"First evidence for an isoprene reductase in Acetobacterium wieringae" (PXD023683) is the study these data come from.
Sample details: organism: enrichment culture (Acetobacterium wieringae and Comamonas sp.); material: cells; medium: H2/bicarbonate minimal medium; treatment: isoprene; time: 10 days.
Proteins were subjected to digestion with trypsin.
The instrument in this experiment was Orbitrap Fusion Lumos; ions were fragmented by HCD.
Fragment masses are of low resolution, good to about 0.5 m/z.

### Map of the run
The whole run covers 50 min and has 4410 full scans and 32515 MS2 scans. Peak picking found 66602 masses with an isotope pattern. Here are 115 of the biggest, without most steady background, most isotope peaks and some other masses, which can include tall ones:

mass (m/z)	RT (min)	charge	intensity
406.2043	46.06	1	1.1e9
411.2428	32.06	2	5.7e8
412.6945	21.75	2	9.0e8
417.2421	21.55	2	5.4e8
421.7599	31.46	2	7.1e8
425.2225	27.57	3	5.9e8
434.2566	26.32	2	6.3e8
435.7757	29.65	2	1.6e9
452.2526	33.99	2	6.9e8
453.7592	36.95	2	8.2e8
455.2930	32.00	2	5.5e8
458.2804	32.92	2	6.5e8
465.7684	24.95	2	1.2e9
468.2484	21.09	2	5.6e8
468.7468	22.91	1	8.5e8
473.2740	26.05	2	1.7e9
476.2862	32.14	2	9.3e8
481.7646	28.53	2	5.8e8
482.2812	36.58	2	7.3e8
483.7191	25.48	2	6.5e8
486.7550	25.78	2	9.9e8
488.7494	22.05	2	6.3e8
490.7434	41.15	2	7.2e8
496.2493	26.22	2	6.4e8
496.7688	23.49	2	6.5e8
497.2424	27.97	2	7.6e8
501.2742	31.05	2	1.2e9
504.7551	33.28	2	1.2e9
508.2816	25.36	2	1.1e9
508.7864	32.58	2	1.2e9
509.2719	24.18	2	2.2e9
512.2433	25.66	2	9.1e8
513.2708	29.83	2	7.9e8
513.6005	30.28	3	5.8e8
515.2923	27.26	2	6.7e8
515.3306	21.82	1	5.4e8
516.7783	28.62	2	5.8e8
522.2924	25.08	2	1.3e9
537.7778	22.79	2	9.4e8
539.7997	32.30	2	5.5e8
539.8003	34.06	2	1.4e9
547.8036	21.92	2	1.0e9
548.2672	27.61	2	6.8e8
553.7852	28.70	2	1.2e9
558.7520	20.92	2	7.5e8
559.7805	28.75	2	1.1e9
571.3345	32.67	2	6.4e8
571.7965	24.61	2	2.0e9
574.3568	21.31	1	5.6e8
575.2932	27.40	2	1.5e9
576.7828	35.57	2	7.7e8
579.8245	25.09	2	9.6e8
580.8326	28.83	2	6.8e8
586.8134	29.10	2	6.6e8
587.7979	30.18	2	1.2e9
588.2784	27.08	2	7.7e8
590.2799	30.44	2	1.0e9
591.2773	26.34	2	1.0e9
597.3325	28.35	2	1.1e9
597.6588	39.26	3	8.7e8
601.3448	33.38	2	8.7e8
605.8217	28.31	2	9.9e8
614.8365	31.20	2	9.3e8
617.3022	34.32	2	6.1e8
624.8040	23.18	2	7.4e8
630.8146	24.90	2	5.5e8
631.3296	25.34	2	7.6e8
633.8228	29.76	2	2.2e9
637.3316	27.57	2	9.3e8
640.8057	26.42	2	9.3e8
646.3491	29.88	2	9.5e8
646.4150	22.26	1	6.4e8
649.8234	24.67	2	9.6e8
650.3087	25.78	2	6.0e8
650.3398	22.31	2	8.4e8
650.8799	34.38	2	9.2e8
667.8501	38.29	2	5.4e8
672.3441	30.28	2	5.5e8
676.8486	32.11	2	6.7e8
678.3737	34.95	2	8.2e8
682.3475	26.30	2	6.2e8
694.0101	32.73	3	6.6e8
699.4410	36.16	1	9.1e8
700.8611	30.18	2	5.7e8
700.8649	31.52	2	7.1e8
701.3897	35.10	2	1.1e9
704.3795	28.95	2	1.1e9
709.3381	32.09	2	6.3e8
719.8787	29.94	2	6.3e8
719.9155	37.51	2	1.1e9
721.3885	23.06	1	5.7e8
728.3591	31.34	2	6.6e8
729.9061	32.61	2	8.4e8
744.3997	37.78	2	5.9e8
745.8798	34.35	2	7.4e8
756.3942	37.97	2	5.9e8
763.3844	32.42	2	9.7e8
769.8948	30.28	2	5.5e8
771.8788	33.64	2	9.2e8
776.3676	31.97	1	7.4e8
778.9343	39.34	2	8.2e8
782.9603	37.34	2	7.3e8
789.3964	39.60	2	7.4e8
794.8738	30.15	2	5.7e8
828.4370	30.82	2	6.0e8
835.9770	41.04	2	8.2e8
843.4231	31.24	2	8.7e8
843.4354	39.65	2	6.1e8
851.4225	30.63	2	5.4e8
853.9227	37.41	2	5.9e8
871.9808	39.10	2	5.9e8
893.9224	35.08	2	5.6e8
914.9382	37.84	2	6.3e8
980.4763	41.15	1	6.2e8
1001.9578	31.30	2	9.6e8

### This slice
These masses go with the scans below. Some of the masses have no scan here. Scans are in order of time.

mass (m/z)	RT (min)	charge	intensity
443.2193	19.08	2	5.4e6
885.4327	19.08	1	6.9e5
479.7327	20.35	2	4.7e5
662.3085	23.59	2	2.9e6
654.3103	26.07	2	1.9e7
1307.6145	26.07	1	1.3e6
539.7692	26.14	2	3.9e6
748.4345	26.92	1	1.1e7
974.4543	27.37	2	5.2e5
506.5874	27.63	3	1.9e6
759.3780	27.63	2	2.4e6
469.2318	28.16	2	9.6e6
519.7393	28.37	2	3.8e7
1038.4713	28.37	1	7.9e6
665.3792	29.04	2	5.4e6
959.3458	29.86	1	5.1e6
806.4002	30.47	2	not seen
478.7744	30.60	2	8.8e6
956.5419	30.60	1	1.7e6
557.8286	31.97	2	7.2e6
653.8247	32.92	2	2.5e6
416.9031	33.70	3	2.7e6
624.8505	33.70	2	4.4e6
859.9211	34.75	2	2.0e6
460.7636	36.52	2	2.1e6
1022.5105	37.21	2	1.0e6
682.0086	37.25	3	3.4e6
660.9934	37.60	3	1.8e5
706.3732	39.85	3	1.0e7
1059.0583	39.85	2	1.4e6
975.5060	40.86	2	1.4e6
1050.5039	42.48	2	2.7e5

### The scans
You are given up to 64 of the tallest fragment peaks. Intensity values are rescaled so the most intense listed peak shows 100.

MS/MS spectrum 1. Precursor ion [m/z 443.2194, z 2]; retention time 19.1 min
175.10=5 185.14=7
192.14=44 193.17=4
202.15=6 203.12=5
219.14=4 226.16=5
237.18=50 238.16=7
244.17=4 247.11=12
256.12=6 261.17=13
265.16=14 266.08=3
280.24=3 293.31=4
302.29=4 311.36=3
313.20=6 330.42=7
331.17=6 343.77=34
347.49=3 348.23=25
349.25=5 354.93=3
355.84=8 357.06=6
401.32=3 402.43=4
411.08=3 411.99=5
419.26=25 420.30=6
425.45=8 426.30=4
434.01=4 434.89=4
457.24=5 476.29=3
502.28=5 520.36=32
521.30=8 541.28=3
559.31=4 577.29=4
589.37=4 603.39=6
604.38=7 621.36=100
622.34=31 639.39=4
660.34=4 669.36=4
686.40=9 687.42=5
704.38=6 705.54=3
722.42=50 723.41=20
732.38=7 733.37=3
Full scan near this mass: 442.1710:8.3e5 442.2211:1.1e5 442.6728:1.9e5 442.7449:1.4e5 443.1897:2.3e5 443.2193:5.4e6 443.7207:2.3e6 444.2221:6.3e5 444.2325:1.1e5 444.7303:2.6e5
ID: YTTTASNK, probability 0.99
Peak identities: 237.18 is a2 | 244.17 is y2-NH3 | 247.11 is b2-H2O | 261.17 is y2 | 265.16 is b2 | 348.23 is y3 or b3-H2O | 401.32 is y4-H2O | 419.26 is y4 | 420.30 is y4 13C | 502.28 is y5-H2O | 520.36 is y5 | 521.30 is y5 13C | 603.39 is y6-H2O | 621.36 is y6 | 622.34 is y6 13C | 704.38 is y7-H2O | 705.54 is y7-H2O 13C | 722.42 is y7 | 723.41 is y7 13C

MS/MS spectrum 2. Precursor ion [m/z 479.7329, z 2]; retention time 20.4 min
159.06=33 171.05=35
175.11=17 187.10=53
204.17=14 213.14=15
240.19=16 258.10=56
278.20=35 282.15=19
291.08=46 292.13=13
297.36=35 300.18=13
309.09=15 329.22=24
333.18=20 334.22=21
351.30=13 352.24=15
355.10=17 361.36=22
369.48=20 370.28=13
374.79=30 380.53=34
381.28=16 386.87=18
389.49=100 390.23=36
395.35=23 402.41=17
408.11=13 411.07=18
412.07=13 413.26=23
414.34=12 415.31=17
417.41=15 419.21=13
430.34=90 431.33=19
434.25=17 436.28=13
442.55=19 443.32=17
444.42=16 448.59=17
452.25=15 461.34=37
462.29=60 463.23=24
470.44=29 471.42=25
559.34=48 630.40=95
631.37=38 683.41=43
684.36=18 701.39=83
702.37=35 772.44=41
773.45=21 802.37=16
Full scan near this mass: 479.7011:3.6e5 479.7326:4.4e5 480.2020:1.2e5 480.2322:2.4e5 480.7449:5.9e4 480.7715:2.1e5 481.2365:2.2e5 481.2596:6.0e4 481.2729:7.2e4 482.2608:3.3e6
ID: DAAAAEPASR, probability 0.99
Peak identities: 159.06 is a2 | 175.11 is y1 | 187.10 is b2 | 240.19 is b3-H2O | 258.10 is b3 | 329.22 is b4 | 333.18 is y3 | 351.30 is y7^2+ | 386.87 is y8^2+ | 413.26 is y4-NH3 or y9-H2O^2+ | 430.34 is y4 | 431.33 is y4 13C | 559.34 is y5 | 630.40 is y6 | 631.37 is y6 13C | 701.39 is y7 | 702.37 is y7 13C | 772.44 is y8 | 773.45 is y8 13C

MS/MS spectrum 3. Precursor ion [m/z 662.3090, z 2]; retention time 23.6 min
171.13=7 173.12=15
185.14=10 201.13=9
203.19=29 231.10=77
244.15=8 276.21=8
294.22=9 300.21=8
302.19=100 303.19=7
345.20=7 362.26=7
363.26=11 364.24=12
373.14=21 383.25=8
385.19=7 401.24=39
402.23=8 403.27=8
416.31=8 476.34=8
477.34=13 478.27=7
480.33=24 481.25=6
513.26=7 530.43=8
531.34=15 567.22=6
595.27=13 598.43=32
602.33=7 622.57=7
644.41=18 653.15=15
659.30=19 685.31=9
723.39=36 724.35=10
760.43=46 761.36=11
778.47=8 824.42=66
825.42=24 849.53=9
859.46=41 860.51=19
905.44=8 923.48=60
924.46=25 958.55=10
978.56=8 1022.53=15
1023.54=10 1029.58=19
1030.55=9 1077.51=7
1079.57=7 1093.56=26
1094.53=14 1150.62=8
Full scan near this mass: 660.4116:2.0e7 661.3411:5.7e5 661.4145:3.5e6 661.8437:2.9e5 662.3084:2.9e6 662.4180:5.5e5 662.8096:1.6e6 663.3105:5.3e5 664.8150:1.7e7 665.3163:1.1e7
ID: TEAVVTGADGEM(+15.99)K, probability 0.99
Peak identities: 203.19 is a2 | 231.10 is b2 | 276.21 is y2-H2O | 294.22 is y2 | 302.19 is b3 | 362.26 is y7^2+ | 383.25 is b4-H2O | 401.24 is b4 | 402.23 is b4 13C | 480.33 is y4 | 481.25 is y4 13C | 595.27 is y5 | 653.15 is prec-H2O^2+ | 723.39 is y7 | 724.35 is y7 13C | 824.42 is y8 | 825.42 is y8 13C | 905.44 is y9-H2O | 923.48 is y9 | 924.46 is y9 13C | 1022.53 is y10 | 1023.54 is y10 13C | 1030.55 is b11 | 1093.56 is y11 | 1094.53 is y11 13C

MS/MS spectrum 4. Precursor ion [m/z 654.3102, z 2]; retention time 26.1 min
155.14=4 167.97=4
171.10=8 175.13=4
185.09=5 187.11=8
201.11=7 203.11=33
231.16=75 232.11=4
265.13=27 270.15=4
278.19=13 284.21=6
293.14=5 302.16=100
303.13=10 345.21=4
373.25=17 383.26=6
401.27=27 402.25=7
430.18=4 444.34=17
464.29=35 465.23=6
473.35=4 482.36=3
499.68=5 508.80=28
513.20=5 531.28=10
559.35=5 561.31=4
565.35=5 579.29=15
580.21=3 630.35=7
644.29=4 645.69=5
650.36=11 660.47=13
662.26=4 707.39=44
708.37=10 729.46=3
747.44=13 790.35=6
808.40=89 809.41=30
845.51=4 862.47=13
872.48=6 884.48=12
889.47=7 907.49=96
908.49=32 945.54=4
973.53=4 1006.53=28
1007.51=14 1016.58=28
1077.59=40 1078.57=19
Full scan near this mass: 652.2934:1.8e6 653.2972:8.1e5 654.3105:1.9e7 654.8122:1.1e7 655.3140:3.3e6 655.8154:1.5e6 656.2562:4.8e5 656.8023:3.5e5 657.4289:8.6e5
Relative to scan 3, this peptide measures about 16.00 Da lighter. Shared peaks include that scan's b2, b3 and b4. Moved by the same mass: that scan's y2 to 278.19, y4 to 464.29, y5 to 579.29, y7 to 707.39, y8 to 808.40.
ID: TEAVVTGADGEMK, probability 0.99
Peak identities: 203.11 is a2 | 231.16 is b2 | 278.19 is y2 | 284.21 is b3-H2O | 302.16 is b3 | 373.25 is a4 | 383.26 is b4-H2O | 401.27 is b4 | 402.25 is b4 13C | 464.29 is y4 | 465.23 is y4 13C | 482.36 is b5-H2O | 561.31 is y5-H2O | 579.29 is y5 | 580.21 is y5 13C | 650.36 is y6 | 707.39 is y7 | 708.37 is y7 13C | 729.46 is b8 | 790.35 is y8-H2O | 808.40 is y8 | 809.41 is y8 13C | 889.47 is y9-H2O | 907.49 is y9 | 908.49 is y9 13C | 1006.53 is y10 | 1007.51 is y10 13C | 1077.59 is y11 | 1078.57 is y11 13C

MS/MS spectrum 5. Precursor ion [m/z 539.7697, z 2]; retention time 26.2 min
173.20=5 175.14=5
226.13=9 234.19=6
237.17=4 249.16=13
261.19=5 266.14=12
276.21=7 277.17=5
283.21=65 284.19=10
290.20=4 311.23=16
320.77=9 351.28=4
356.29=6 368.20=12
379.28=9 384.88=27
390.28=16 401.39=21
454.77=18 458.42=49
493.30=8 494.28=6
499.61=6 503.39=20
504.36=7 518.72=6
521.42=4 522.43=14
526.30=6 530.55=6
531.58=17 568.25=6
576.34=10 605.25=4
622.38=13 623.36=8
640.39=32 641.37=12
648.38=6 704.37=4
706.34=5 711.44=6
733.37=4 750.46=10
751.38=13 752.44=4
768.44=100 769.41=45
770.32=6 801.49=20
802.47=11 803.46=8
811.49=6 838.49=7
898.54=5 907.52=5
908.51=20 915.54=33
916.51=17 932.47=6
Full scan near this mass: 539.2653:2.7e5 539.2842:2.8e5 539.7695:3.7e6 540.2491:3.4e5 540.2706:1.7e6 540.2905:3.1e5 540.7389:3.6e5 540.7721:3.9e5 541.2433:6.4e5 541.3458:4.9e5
ID: YFGAHLNEK, probability 0.99
Peak identities: 276.21 is y2 | 283.21 is a2 | 311.23 is b2 | 320.77 is y5^2+ | 356.29 is y6^2+ | 368.20 is b3 | 384.88 is y7^2+ | 390.28 is y3 | 458.42 is y8^2+ | 503.39 is y4 | 504.36 is y4 13C | 576.34 is b5 | 622.38 is y5-H2O | 640.39 is y5 | 641.37 is y5 13C | 711.44 is y6 | 750.46 is y7-H2O | 768.44 is y7 | 769.41 is y7 13C | 803.46 is b7 | 898.54 is y8-NH3 | 915.54 is y8 | 916.51 is y8 13C | 932.47 is b8

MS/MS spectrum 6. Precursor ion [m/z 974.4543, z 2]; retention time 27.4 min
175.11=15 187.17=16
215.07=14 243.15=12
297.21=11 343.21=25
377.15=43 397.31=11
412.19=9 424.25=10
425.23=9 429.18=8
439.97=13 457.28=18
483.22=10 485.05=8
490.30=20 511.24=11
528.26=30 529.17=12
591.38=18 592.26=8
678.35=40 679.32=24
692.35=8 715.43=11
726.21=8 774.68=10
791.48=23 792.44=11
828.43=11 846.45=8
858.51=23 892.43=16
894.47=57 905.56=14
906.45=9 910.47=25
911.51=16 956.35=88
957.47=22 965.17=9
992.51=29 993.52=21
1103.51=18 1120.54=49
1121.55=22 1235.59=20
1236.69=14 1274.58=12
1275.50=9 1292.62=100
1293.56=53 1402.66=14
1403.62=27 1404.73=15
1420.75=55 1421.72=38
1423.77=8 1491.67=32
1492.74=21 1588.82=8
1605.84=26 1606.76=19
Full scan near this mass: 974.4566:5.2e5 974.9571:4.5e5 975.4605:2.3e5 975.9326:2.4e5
ID: DVQNAQGDQSNLSTISDR, probability 0.99
Peak identities: 175.11 is y1 | 187.17 is a2 | 215.07 is b2 | 343.21 is b3 | 377.15 is y3 | 429.18 is a4 | 457.28 is b4 | 490.30 is y4 | 511.24 is b5-NH3 | 528.26 is b5 | 529.17 is b5 13C | 591.38 is y5 | 592.26 is y5 13C | 678.35 is y6 | 791.48 is y7 | 792.44 is y7 13C | 828.43 is b8 | 905.56 is y8 | 906.45 is y8 13C | 956.35 is b9 | 957.47 is b9 13C | 992.51 is y9 | 993.52 is y9 13C | 1103.51 is y10-NH3 | 1120.54 is y10 | 1121.55 is y10 13C | 1235.59 is y11 | 1236.69 is y11 13C | 1274.58 is y12-H2O | 1275.50 is y12-H2O 13C | 1292.62 is y12 | 1293.56 is y12 13C | 1402.66 is y13-H2O | 1403.62 is y13-NH3 | 1404.73 is y13-NH3 13C | 1420.75 is y13 | 1421.72 is y13 13C | 1491.67 is y14 | 1492.74 is y14 13C | 1588.82 is y15-NH3 | 1605.84 is y15 | 1606.76 is y15 13C

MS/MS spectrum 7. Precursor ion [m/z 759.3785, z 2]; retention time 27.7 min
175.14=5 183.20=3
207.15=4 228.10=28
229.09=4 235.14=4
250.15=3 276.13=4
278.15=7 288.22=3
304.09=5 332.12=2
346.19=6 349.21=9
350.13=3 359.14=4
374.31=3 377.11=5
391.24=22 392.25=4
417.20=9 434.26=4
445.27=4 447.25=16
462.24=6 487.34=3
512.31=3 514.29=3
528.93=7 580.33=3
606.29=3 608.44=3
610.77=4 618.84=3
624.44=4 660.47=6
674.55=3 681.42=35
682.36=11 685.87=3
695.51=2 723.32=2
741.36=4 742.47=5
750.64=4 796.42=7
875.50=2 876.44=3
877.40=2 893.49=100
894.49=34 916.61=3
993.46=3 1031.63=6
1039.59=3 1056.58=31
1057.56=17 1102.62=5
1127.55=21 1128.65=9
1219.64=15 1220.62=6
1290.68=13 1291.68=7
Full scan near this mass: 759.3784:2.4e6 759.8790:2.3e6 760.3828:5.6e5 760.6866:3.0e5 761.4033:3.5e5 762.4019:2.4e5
ID: LNYAYPDGHQAIR, probability 0.99
Peak identities: 175.14 is y1 | 228.10 is b2 | 288.22 is y2 | 359.14 is y3 | 374.31 is b3-NH3 | 391.24 is b3 | 392.25 is b3 13C | 434.26 is a4 | 445.27 is b4-NH3 | 447.25 is y8^2+ | 462.24 is b4 | 487.34 is y4 | 528.93 is y9^2+ | 606.29 is y5-H2O | 608.44 is b5-NH3 | 624.44 is y5 | 681.42 is y6 | 682.36 is y6 13C | 796.42 is y7 | 875.50 is y8-H2O | 893.49 is y8 | 1031.63 is b9 | 1039.59 is y9-NH3 | 1056.58 is y9 | 1057.56 is y9 13C | 1127.55 is y10 | 1128.65 is y10 13C | 1290.68 is y11 | 1291.68 is y11 13C

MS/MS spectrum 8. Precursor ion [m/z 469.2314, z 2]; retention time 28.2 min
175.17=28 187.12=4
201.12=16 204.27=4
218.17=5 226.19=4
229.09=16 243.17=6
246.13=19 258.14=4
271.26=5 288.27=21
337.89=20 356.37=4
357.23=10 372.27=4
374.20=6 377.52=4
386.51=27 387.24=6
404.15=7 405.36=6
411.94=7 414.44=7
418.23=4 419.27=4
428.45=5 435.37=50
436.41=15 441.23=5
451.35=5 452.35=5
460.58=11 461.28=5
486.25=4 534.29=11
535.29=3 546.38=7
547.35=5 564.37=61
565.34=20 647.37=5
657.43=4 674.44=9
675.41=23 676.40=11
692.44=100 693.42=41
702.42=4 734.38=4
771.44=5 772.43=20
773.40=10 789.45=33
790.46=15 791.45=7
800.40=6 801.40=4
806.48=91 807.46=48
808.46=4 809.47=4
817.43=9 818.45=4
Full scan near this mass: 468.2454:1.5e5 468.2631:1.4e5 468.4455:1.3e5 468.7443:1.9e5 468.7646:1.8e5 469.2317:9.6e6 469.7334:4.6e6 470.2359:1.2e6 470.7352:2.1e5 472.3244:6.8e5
ID: MNQEFIR, probability 0.99
Peak identities: 175.17 is y1 | 218.17 is a2 | 229.09 is b2-NH3 | 246.13 is b2 | 271.26 is y2-NH3 | 288.27 is y2 | 337.89 is y5-H2O^2+ | 357.23 is b3-NH3 | 374.20 is b3 | 435.37 is y3 | 436.41 is y3 13C | 460.58 is prec-H2O^2+ | 486.25 is b4-NH3 | 546.38 is y4-H2O | 564.37 is y4 | 565.34 is y4 13C | 674.44 is y5-H2O | 675.41 is y5-NH3 | 676.40 is y5-NH3 13C | 692.44 is y5 | 693.42 is y5 13C | 789.45 is y6-NH3 | 790.46 is y6-NH3 13C | 806.48 is y6 | 807.46 is y6 13C

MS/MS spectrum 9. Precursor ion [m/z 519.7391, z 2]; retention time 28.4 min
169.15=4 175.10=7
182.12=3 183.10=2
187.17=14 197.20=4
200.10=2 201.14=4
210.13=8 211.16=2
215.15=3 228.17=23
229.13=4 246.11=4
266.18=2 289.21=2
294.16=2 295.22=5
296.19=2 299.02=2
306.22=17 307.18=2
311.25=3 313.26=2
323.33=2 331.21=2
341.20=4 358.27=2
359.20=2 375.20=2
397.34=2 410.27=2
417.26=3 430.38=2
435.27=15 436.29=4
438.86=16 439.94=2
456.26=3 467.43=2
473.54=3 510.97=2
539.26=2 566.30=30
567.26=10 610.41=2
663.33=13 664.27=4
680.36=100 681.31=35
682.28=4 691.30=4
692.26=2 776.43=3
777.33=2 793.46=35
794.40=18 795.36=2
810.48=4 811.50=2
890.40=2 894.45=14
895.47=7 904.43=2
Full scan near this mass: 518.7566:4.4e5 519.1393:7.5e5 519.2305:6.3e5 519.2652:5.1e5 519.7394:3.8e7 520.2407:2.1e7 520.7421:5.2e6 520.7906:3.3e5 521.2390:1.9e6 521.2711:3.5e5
ID: GSTLNMEMR, probability 0.99
Peak identities: 175.10 is y1 | 228.17 is b3-H2O | 246.11 is b3 | 289.21 is y2-NH3 | 306.22 is y2 | 331.21 is a4 | 341.20 is b4-H2O | 359.20 is b4 | 397.34 is y6^2+ | 417.26 is y3-H2O | 435.27 is y3 | 436.29 is y3 13C | 438.86 is y7-H2O^2+ | 456.26 is b5-NH3 | 566.30 is y4 | 567.26 is y4 13C | 663.33 is y5-NH3 | 664.27 is y5-NH3 13C | 680.36 is y5 | 681.31 is y5 13C | 776.43 is y6-NH3 | 777.33 is y6-NH3 13C | 793.46 is y6 | 794.40 is y6 13C | 894.45 is y7 | 895.47 is y7 13C

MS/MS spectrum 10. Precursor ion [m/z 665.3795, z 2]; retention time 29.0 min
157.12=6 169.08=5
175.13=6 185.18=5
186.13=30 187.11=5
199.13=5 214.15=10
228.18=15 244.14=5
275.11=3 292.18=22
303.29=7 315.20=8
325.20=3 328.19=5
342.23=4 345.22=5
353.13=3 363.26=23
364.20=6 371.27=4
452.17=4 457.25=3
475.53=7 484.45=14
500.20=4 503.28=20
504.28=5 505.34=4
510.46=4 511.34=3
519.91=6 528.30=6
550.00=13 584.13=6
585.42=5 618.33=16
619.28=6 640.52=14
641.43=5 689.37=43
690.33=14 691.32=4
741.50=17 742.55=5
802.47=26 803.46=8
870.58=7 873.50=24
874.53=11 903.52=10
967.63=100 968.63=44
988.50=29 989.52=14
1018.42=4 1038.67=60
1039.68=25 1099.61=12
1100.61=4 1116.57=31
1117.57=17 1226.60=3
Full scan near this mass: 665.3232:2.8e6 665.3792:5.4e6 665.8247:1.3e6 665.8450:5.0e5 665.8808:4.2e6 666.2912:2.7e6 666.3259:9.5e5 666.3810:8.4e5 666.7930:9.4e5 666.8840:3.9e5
ID: YKAPETPVGIVR, probability 0.95
Peak identities: 157.12 is y1-H2O | 175.13 is y1 | 275.11 is b2-NH3 | 292.18 is b2 | 345.22 is b3-H2O | 363.26 is b3 | 364.20 is b3 13C | 371.27 is y7^2+ | 484.45 is y9^2+ | 584.13 is y11^2+ | 640.52 is y6 | 641.43 is y6 13C | 741.50 is y7 | 742.55 is y7 13C | 870.58 is y8 | 967.63 is y9 | 968.63 is y9 13C | 1038.67 is y10 | 1039.68 is y10 13C

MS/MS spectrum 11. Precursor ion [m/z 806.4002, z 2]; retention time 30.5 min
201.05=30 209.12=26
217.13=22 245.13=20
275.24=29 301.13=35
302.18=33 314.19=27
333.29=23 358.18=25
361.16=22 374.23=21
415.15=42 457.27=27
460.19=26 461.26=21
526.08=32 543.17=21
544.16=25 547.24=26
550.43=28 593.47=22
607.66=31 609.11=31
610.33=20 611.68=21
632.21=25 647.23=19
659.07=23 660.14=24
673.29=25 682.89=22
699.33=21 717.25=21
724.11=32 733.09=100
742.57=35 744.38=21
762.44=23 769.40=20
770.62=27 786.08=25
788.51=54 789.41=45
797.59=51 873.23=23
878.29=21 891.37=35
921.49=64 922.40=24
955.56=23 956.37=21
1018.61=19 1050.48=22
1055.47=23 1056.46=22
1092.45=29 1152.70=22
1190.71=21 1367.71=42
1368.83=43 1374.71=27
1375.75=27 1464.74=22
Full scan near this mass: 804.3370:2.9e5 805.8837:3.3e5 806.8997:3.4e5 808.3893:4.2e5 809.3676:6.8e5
ID: FPTDTEAEFEAVKK, probability 0.99
Peak identities: 217.13 is a2 | 245.13 is b2 | 275.24 is y2 | 374.23 is y3 | 526.08 is y9^2+ | 544.16 is b5-H2O | 673.29 is b6-H2O | 733.09 is y13^2+ | 744.38 is b7-H2O | 762.44 is b7 | 797.59 is prec-H2O^2+ | 873.23 is b8-H2O | 891.37 is b8 | 921.49 is y8 | 922.40 is y8 13C | 1050.48 is y9 | 1367.71 is y12 | 1368.83 is y12 13C | 1464.74 is y13

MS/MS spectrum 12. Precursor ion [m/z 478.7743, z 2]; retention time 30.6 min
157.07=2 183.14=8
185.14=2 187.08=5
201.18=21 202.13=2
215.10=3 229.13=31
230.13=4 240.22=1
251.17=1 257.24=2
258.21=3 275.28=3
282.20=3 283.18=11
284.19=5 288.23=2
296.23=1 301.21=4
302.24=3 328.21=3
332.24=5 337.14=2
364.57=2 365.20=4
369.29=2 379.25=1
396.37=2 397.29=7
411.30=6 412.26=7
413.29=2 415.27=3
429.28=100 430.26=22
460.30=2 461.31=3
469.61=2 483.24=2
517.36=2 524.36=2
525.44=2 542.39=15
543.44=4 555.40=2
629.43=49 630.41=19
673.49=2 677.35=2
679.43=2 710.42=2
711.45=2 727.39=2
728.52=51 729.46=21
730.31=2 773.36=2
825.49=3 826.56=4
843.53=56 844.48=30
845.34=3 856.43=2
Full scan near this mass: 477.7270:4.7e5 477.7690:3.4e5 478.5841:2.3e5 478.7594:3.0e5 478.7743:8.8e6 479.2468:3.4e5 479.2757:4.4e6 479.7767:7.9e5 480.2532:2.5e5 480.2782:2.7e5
ID: IDVSLPGQK, probability 0.99
Peak identities: 201.18 is a2 | 229.13 is b2 | 258.21 is y2-NH3 | 275.28 is y2 | 328.21 is b3 | 332.24 is y3 | 397.29 is b4-H2O | 411.30 is y4-H2O | 412.26 is y4-NH3 | 413.29 is y4-NH3 13C | 415.27 is b4 | 429.28 is y4 | 430.26 is y4 13C | 524.36 is y5-H2O | 542.39 is y5 | 543.44 is y5 13C | 629.43 is y6 | 630.41 is y6 13C | 710.42 is y7-H2O | 728.52 is y7 | 729.46 is y7 13C | 825.49 is y8-H2O | 826.56 is y8-NH3 | 843.53 is y8 | 844.48 is y8 13C

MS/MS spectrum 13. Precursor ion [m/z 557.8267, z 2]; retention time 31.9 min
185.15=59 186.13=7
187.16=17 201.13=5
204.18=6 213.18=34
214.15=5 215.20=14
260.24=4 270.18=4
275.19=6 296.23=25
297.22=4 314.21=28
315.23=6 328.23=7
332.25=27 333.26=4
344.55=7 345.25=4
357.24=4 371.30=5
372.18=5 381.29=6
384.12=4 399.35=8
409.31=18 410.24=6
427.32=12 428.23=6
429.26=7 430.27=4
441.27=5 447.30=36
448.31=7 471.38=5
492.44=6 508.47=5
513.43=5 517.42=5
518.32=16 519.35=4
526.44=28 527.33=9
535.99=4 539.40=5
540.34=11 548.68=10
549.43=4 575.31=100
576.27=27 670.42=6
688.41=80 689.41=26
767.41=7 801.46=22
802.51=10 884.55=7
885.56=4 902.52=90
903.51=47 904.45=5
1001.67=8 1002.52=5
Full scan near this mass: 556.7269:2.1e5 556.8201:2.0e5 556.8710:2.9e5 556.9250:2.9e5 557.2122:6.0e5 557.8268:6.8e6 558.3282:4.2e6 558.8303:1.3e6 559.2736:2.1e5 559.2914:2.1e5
ID: IVTLIGAN(+0.98)GAGK, probability 0.50; or IVTLLGAN(+0.98)GAGK, probability 0.50
The sequence fits with Ile and with Leu.
Peak identities (top candidate): 185.15 is a2 | 187.16 is y2-NH3 | 204.18 is y2 | 213.18 is b2 | 275.19 is y3 | 296.23 is b3-H2O | 314.21 is b3 | 332.25 is y4 | 399.35 is a4 | 409.31 is b4-H2O | 427.32 is b4 | 429.26 is y5-H2O | 447.30 is y5 | 448.31 is y5 13C | 518.32 is y6 | 519.35 is y6 13C | 540.34 is b5 | 548.68 is prec-H2O^2+ | 575.31 is y7 | 576.27 is y7 13C | 670.42 is y8-H2O | 688.41 is y8 | 689.41 is y8 13C | 801.46 is y9 | 802.51 is y9 13C | 884.55 is y10-H2O | 902.52 is y10 | 903.51 is y10 13C | 1001.67 is y11 | 1002.52 is y11 13C

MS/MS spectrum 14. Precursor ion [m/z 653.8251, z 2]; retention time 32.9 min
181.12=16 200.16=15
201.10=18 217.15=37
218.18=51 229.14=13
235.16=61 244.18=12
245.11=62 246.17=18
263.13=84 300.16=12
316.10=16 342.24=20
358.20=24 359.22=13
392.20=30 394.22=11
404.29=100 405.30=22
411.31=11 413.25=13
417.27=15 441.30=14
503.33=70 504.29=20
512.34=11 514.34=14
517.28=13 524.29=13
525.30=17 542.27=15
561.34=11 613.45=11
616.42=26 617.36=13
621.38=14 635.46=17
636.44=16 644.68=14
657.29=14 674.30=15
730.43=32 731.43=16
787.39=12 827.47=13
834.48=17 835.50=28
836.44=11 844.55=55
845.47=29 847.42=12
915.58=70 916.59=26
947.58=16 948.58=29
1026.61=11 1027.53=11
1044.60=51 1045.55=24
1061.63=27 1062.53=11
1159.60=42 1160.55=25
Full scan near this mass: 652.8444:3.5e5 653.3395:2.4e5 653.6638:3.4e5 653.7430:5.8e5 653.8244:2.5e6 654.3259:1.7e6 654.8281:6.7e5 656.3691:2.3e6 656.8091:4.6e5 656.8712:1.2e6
ID: FDEANNIVWAK, probability 0.99
Peak identities: 200.16 is y2-H2O | 218.18 is y2 | 235.16 is a2 | 245.11 is b2-H2O | 263.13 is b2 | 392.20 is b3 | 404.29 is y3 | 405.30 is y3 13C | 503.33 is y4 | 504.29 is y4 13C | 616.42 is y5 | 617.36 is y5 13C | 674.30 is b6-NH3 | 730.43 is y6 | 731.43 is y6 13C | 787.39 is b7-NH3 | 827.47 is y7-NH3 | 844.55 is y7 | 845.47 is y7 13C | 915.58 is y8 | 916.59 is y8 13C | 1026.61 is y9-H2O | 1044.60 is y9 | 1045.55 is y9 13C | 1159.60 is y10

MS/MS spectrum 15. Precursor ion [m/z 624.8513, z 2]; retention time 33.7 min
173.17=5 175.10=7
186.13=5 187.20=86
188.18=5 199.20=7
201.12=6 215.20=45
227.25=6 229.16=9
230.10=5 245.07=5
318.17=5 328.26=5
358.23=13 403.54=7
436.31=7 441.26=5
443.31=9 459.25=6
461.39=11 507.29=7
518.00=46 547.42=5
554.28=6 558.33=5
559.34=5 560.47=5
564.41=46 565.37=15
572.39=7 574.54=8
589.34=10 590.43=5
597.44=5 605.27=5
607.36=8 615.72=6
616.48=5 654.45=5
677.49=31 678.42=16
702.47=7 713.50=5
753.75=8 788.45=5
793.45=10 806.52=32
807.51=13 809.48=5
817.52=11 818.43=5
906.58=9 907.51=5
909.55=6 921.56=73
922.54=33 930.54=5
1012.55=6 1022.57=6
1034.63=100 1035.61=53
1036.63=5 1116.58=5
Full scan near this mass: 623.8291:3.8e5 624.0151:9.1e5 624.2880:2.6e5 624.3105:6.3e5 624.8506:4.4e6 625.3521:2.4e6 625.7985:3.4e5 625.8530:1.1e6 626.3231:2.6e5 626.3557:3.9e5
ID: TIIDEIGGFRK, probability 0.99
Peak identities: 187.20 is a2 | 215.20 is b2 | 328.26 is b3 | 443.31 is b4 | 461.39 is y8^2+ | 507.29 is y4 | 518.00 is y9^2+ | 547.42 is y5-NH3 | 554.28 is b5-H2O | 564.41 is y5 | 565.37 is y5 13C | 572.39 is b5 | 574.54 is y10^2+ | 677.49 is y6 | 678.42 is y6 13C | 788.45 is y7-H2O | 806.52 is y7 | 807.51 is y7 13C | 921.56 is y8 | 922.54 is y8 13C | 1034.63 is y9 | 1035.61 is y9 13C

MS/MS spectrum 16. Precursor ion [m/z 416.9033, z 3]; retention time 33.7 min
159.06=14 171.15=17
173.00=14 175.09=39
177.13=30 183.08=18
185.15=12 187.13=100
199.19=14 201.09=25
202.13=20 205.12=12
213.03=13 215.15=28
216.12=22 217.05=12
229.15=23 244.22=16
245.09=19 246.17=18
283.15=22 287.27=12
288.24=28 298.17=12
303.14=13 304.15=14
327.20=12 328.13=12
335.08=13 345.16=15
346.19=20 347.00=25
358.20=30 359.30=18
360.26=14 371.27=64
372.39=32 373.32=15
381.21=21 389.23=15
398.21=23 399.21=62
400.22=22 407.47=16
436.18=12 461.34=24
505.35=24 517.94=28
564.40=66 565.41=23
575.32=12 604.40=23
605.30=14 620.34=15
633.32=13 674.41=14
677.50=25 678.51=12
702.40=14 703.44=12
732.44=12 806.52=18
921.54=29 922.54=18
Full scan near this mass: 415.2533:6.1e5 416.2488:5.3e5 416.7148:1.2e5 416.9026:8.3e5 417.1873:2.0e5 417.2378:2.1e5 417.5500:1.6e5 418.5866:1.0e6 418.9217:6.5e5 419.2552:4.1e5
The same neutral mass as scan 15, in a different charge state and at about the same time. The peaks in common include that scan's b2, b3, y5, y6, y7, y8, y8^2+ and y9^2+.
ID: TIIDEIGGFRK, probability 0.95
Peak identities: 187.13 is a2 | 215.15 is b2 | 303.14 is y2 | 328.13 is b3 | 461.34 is y8^2+ | 517.94 is y9^2+ | 564.40 is y5 | 565.41 is y5 13C | 677.50 is y6 | 678.51 is y6 13C | 806.52 is y7 | 921.54 is y8 | 922.54 is y8 13C

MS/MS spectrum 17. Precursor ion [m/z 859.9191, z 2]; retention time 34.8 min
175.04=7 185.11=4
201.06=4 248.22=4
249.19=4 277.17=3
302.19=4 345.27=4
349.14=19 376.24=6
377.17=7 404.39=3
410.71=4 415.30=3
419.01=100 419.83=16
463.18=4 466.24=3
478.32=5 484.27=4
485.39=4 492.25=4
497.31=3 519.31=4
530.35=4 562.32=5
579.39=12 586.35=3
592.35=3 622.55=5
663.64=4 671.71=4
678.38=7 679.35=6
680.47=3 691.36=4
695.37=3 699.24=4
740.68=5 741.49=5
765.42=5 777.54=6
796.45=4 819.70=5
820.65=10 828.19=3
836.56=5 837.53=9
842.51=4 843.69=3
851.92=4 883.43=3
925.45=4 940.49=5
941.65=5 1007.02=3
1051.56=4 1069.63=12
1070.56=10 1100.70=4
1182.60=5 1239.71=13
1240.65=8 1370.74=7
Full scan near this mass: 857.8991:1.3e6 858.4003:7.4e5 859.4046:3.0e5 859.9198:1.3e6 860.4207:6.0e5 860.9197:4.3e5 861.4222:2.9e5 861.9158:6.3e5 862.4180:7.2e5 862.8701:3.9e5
ID: YGQMGIEYVVTTETK, probability 0.99
Peak identities: 248.22 is y2 | 349.14 is b3 | 377.17 is y3 | 463.18 is b4-NH3 | 478.32 is y4 | 519.31 is b5-H2O | 562.32 is y5-NH3 | 579.39 is y5 | 678.38 is y6 | 777.54 is y7 | 925.45 is b8-NH3 | 940.49 is y8 | 1051.56 is y9-H2O | 1069.63 is y9 | 1070.56 is y9 13C | 1182.60 is y10 | 1239.71 is y11 | 1240.65 is y11 13C | 1370.74 is y12

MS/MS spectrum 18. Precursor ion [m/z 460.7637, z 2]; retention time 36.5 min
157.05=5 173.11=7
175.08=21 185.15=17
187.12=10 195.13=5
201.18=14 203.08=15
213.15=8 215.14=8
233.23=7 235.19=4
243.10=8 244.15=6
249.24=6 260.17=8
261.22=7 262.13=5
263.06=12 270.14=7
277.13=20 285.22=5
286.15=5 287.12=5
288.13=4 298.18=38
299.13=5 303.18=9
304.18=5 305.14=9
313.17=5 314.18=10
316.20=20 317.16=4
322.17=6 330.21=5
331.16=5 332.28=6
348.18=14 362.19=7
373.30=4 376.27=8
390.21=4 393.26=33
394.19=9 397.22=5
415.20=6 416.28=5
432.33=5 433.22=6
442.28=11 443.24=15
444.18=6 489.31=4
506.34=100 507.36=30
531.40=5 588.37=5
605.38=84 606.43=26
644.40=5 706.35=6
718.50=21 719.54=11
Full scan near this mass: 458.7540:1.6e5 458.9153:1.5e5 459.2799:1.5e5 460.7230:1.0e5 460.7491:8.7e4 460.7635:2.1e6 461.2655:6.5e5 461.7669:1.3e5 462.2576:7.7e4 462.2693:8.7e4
ID: DSLVLAFR, probability 0.99
Peak identities: 175.08 is a2 or y1 | 185.15 is b2-H2O | 203.08 is b2 | 298.18 is b3-H2O | 303.18 is y5^2+ | 305.14 is y2-NH3 | 316.20 is b3 | 322.17 is y2 | 376.27 is y3-NH3 | 393.26 is y3 | 394.19 is y3 13C | 397.22 is b4-H2O | 415.20 is b4 | 489.31 is y4-NH3 | 506.34 is y4 | 507.36 is y4 13C | 588.37 is y5-NH3 | 605.38 is y5 | 606.43 is y5 13C | 718.50 is y6 | 719.54 is y6 13C

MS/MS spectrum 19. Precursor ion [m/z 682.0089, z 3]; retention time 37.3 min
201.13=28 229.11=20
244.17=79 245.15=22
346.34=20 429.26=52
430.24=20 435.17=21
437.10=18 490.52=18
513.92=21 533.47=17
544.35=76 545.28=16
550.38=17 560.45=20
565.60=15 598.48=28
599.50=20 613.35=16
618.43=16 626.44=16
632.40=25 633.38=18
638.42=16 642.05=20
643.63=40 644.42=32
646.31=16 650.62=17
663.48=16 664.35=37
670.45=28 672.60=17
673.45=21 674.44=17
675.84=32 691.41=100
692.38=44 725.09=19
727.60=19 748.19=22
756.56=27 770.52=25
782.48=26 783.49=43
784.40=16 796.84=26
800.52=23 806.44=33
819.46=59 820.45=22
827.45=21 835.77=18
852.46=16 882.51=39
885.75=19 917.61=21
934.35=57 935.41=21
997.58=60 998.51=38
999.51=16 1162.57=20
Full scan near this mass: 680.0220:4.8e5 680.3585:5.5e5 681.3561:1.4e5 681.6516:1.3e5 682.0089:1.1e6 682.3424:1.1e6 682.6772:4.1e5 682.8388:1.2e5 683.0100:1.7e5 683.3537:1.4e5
ID: GAQYLHLVDLDGAFDGQPK, probability 0.99
Peak identities: 229.11 is a3 | 244.17 is y2 | 346.34 is y6^2+ | 429.26 is y4 | 430.24 is y4 13C | 490.52 is b9-H2O^2+ | 533.47 is b5 | 544.35 is y5 | 545.28 is y5 13C | 613.35 is b11^2+ | 642.05 is b12^2+ | 670.45 is b6 | 691.41 is y6 | 692.38 is y6 13C | 756.56 is y14^2+ | 783.49 is b7 | 784.40 is b7 13C | 819.46 is y8 | 820.45 is y8 13C | 882.51 is b8 | 934.35 is y9 | 935.41 is y9 13C | 997.58 is b9 | 998.51 is b9 13C | 1162.57 is y11

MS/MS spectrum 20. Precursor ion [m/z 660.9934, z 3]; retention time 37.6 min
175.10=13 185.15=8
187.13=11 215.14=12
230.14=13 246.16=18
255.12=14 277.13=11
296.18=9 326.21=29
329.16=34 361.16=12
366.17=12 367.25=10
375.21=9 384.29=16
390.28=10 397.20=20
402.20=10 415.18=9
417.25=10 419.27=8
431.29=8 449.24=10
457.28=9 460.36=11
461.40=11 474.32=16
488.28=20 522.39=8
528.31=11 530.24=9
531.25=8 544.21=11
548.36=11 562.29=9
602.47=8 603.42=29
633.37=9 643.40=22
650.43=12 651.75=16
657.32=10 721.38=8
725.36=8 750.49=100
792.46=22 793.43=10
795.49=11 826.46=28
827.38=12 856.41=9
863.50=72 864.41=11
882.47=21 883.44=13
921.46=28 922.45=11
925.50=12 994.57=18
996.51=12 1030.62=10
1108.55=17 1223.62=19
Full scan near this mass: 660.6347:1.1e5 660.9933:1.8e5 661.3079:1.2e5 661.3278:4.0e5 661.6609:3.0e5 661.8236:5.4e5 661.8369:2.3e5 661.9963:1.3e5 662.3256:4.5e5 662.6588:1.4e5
ID: FELAVTEGNVEAAQEAFR, probability 0.98
Peak identities: 175.10 is y1 | 277.13 is b2 | 375.21 is y3-H2O | 390.28 is b3 | 461.40 is b4 or y8^2+ | 522.39 is y4 | 633.37 is y5-NH3 or a6 | 643.40 is b6-H2O | 650.43 is y5 | 721.38 is y6 | 792.46 is y7 | 793.43 is y7 13C | 921.46 is y8 | 922.45 is y8 13C

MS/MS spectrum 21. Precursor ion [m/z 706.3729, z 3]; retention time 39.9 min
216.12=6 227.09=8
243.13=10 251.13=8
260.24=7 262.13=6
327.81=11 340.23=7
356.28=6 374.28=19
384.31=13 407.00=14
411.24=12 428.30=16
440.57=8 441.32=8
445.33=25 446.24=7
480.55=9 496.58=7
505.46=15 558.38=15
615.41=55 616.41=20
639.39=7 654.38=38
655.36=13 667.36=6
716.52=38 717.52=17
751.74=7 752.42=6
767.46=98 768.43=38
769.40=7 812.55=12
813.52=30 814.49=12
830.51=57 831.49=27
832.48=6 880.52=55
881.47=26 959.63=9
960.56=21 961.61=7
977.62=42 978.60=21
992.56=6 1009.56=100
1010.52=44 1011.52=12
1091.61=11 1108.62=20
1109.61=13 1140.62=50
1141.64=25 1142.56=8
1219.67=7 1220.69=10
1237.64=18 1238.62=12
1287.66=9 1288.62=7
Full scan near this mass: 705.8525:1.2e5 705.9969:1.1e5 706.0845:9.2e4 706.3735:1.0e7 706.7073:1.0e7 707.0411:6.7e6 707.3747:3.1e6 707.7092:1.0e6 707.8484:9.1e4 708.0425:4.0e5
ID: KGQNPELIEMFNTGLANLK, probability 0.99
Peak identities: 243.13 is y2-NH3 | 260.24 is y2 | 327.81 is b6^2+ | 356.28 is y3-H2O | 374.28 is y3 | 384.31 is b7^2+ | 411.24 is b4-NH3 | 428.30 is b4 | 445.33 is y4 | 446.24 is y4 13C | 480.55 is y9-H2O^2+ | 505.46 is b9^2+ | 558.38 is y5 | 615.41 is y6 | 616.41 is y6 13C | 654.38 is b6 | 655.36 is b6 13C | 716.52 is y7 | 717.52 is y7 13C | 767.46 is b7 | 768.43 is b7 13C | 812.55 is y8-H2O | 813.52 is y8-NH3 | 814.49 is y8-NH3 13C | 830.51 is y8 | 831.49 is y8 13C | 880.52 is b8 | 881.47 is b8 13C | 960.56 is y9-NH3 | 961.61 is y9-NH3 13C | 977.62 is y9 | 978.60 is y9 13C | 992.56 is b9-NH3 | 1009.56 is b9 | 1010.52 is b9 13C | 1091.61 is y10-NH3 | 1108.62 is y10 | 1109.61 is y10 13C | 1140.62 is b10 | 1141.64 is b10 13C | 1219.67 is y11-H2O | 1220.69 is y11-NH3 | 1237.64 is y11 | 1238.62 is y11 13C | 1287.66 is b11 | 1288.62 is b11 13C

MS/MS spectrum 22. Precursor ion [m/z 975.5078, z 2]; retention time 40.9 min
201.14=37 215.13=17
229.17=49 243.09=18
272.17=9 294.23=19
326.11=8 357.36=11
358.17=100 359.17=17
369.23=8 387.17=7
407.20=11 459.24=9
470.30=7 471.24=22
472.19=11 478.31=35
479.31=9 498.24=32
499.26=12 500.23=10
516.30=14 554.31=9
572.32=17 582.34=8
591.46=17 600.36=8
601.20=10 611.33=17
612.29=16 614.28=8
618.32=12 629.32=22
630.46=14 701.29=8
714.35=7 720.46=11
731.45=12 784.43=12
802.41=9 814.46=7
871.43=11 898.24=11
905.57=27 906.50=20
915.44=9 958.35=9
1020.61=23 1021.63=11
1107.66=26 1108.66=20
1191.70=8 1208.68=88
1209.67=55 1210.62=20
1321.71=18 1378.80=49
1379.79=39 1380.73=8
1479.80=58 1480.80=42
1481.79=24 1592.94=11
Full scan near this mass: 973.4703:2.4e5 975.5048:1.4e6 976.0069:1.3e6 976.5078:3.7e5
ID: DLEITGITSDGQEIALFK, probability 0.99
Peak identities: 201.14 is a2 | 229.17 is b2 | 294.23 is y2 | 358.17 is b3 | 359.17 is b3 13C | 407.20 is y3 | 471.24 is b4 | 478.31 is y4 | 479.31 is y4 13C | 554.31 is b5-H2O | 572.32 is b5 | 591.46 is y5 | 611.33 is b6-H2O | 629.32 is b6 | 714.35 is a7 | 720.46 is y6 | 731.45 is y14-H2O^2+ | 905.57 is y8 | 906.50 is y8 13C | 1020.61 is y9 | 1021.63 is y9 13C | 1107.66 is y10 | 1108.66 is y10 13C | 1191.70 is y11-NH3 | 1208.68 is y11 | 1209.67 is y11 13C | 1321.71 is y12 | 1378.80 is y13 | 1379.79 is y13 13C | 1479.80 is y14 | 1480.80 is y14 13C | 1592.94 is y15

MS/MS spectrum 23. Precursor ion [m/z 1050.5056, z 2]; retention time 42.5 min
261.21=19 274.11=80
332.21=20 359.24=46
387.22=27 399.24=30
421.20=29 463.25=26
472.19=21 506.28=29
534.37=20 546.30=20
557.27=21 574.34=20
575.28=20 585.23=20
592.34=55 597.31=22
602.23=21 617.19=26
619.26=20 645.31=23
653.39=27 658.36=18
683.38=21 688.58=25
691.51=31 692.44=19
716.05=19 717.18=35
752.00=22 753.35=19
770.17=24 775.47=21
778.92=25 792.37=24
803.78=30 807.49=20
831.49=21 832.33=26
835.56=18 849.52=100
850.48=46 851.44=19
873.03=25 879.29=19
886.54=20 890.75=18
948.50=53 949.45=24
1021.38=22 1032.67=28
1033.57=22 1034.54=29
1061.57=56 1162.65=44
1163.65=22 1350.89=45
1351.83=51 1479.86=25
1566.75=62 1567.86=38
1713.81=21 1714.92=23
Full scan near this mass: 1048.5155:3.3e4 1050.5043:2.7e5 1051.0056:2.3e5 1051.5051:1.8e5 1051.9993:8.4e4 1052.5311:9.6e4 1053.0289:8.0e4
ID: TGDIFSEGMTLVGTVEMGQK, probability 0.99
Peak identities: 274.11 is b3 | 332.21 is y3 | 359.24 is a4 | 387.22 is b4 | 463.25 is y4 | 506.28 is a5 | 534.37 is b5 | 574.34 is y5-H2O | 592.34 is y5 | 691.51 is y6 | 792.37 is y7 | 807.49 is b8 | 831.49 is y8-H2O | 832.33 is y8-NH3 | 849.52 is y8 | 850.48 is y8 13C | 948.50 is y9 | 949.45 is y9 13C | 1021.38 is b10-H2O | 1061.57 is y10 | 1162.65 is y11 | 1163.65 is y11 13C | 1350.89 is y13 | 1479.86 is y14 | 1566.75 is y15 | 1567.86 is y15 13C | 1713.81 is y16 | 1714.92 is y16 13C

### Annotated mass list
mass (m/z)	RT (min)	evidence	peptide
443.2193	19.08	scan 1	YTTTASNK
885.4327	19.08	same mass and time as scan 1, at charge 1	YTTTASNK
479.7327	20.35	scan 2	DAAAAEPASR
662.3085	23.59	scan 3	TEAVVTGADGEM(+15.99)K
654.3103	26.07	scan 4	TEAVVTGADGEMK
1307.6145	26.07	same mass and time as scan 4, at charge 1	TEAVVTGADGEMK
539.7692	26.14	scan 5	YFGAHLNEK
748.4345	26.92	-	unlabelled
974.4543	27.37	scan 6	DVQNAQGDQSNLSTISDR
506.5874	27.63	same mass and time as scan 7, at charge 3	LNYAYPDGHQAIR
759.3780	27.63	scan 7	LNYAYPDGHQAIR
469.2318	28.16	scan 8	MNQEFIR
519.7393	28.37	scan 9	GSTLNMEMR
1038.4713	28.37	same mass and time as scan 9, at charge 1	GSTLNMEMR
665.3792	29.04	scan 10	YKAPETPVGIVR
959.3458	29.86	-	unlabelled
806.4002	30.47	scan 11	FPTDTEAEFEAVKK
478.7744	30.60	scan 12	IDVSLPGQK
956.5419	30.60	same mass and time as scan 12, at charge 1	IDVSLPGQK
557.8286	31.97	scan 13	IVTLIGAN(+0.98)GAGK (I or L uncertain)
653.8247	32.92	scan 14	FDEANNIVWAK
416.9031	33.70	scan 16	TIIDEIGGFRK
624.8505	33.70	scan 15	TIIDEIGGFRK
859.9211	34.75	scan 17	YGQMGIEYVVTTETK
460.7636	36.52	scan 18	DSLVLAFR
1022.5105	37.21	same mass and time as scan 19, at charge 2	GAQYLHLVDLDGAFDGQPK
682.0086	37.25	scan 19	GAQYLHLVDLDGAFDGQPK
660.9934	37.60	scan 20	FELAVTEGNVEAAQEAFR
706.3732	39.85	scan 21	KGQNPELIEMFNTGLANLK
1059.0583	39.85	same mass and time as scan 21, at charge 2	KGQNPELIEMFNTGLANLK
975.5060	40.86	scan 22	DLEITGITSDGQEIALFK
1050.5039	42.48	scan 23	TGDIFSEGMTLVGTVEMGQK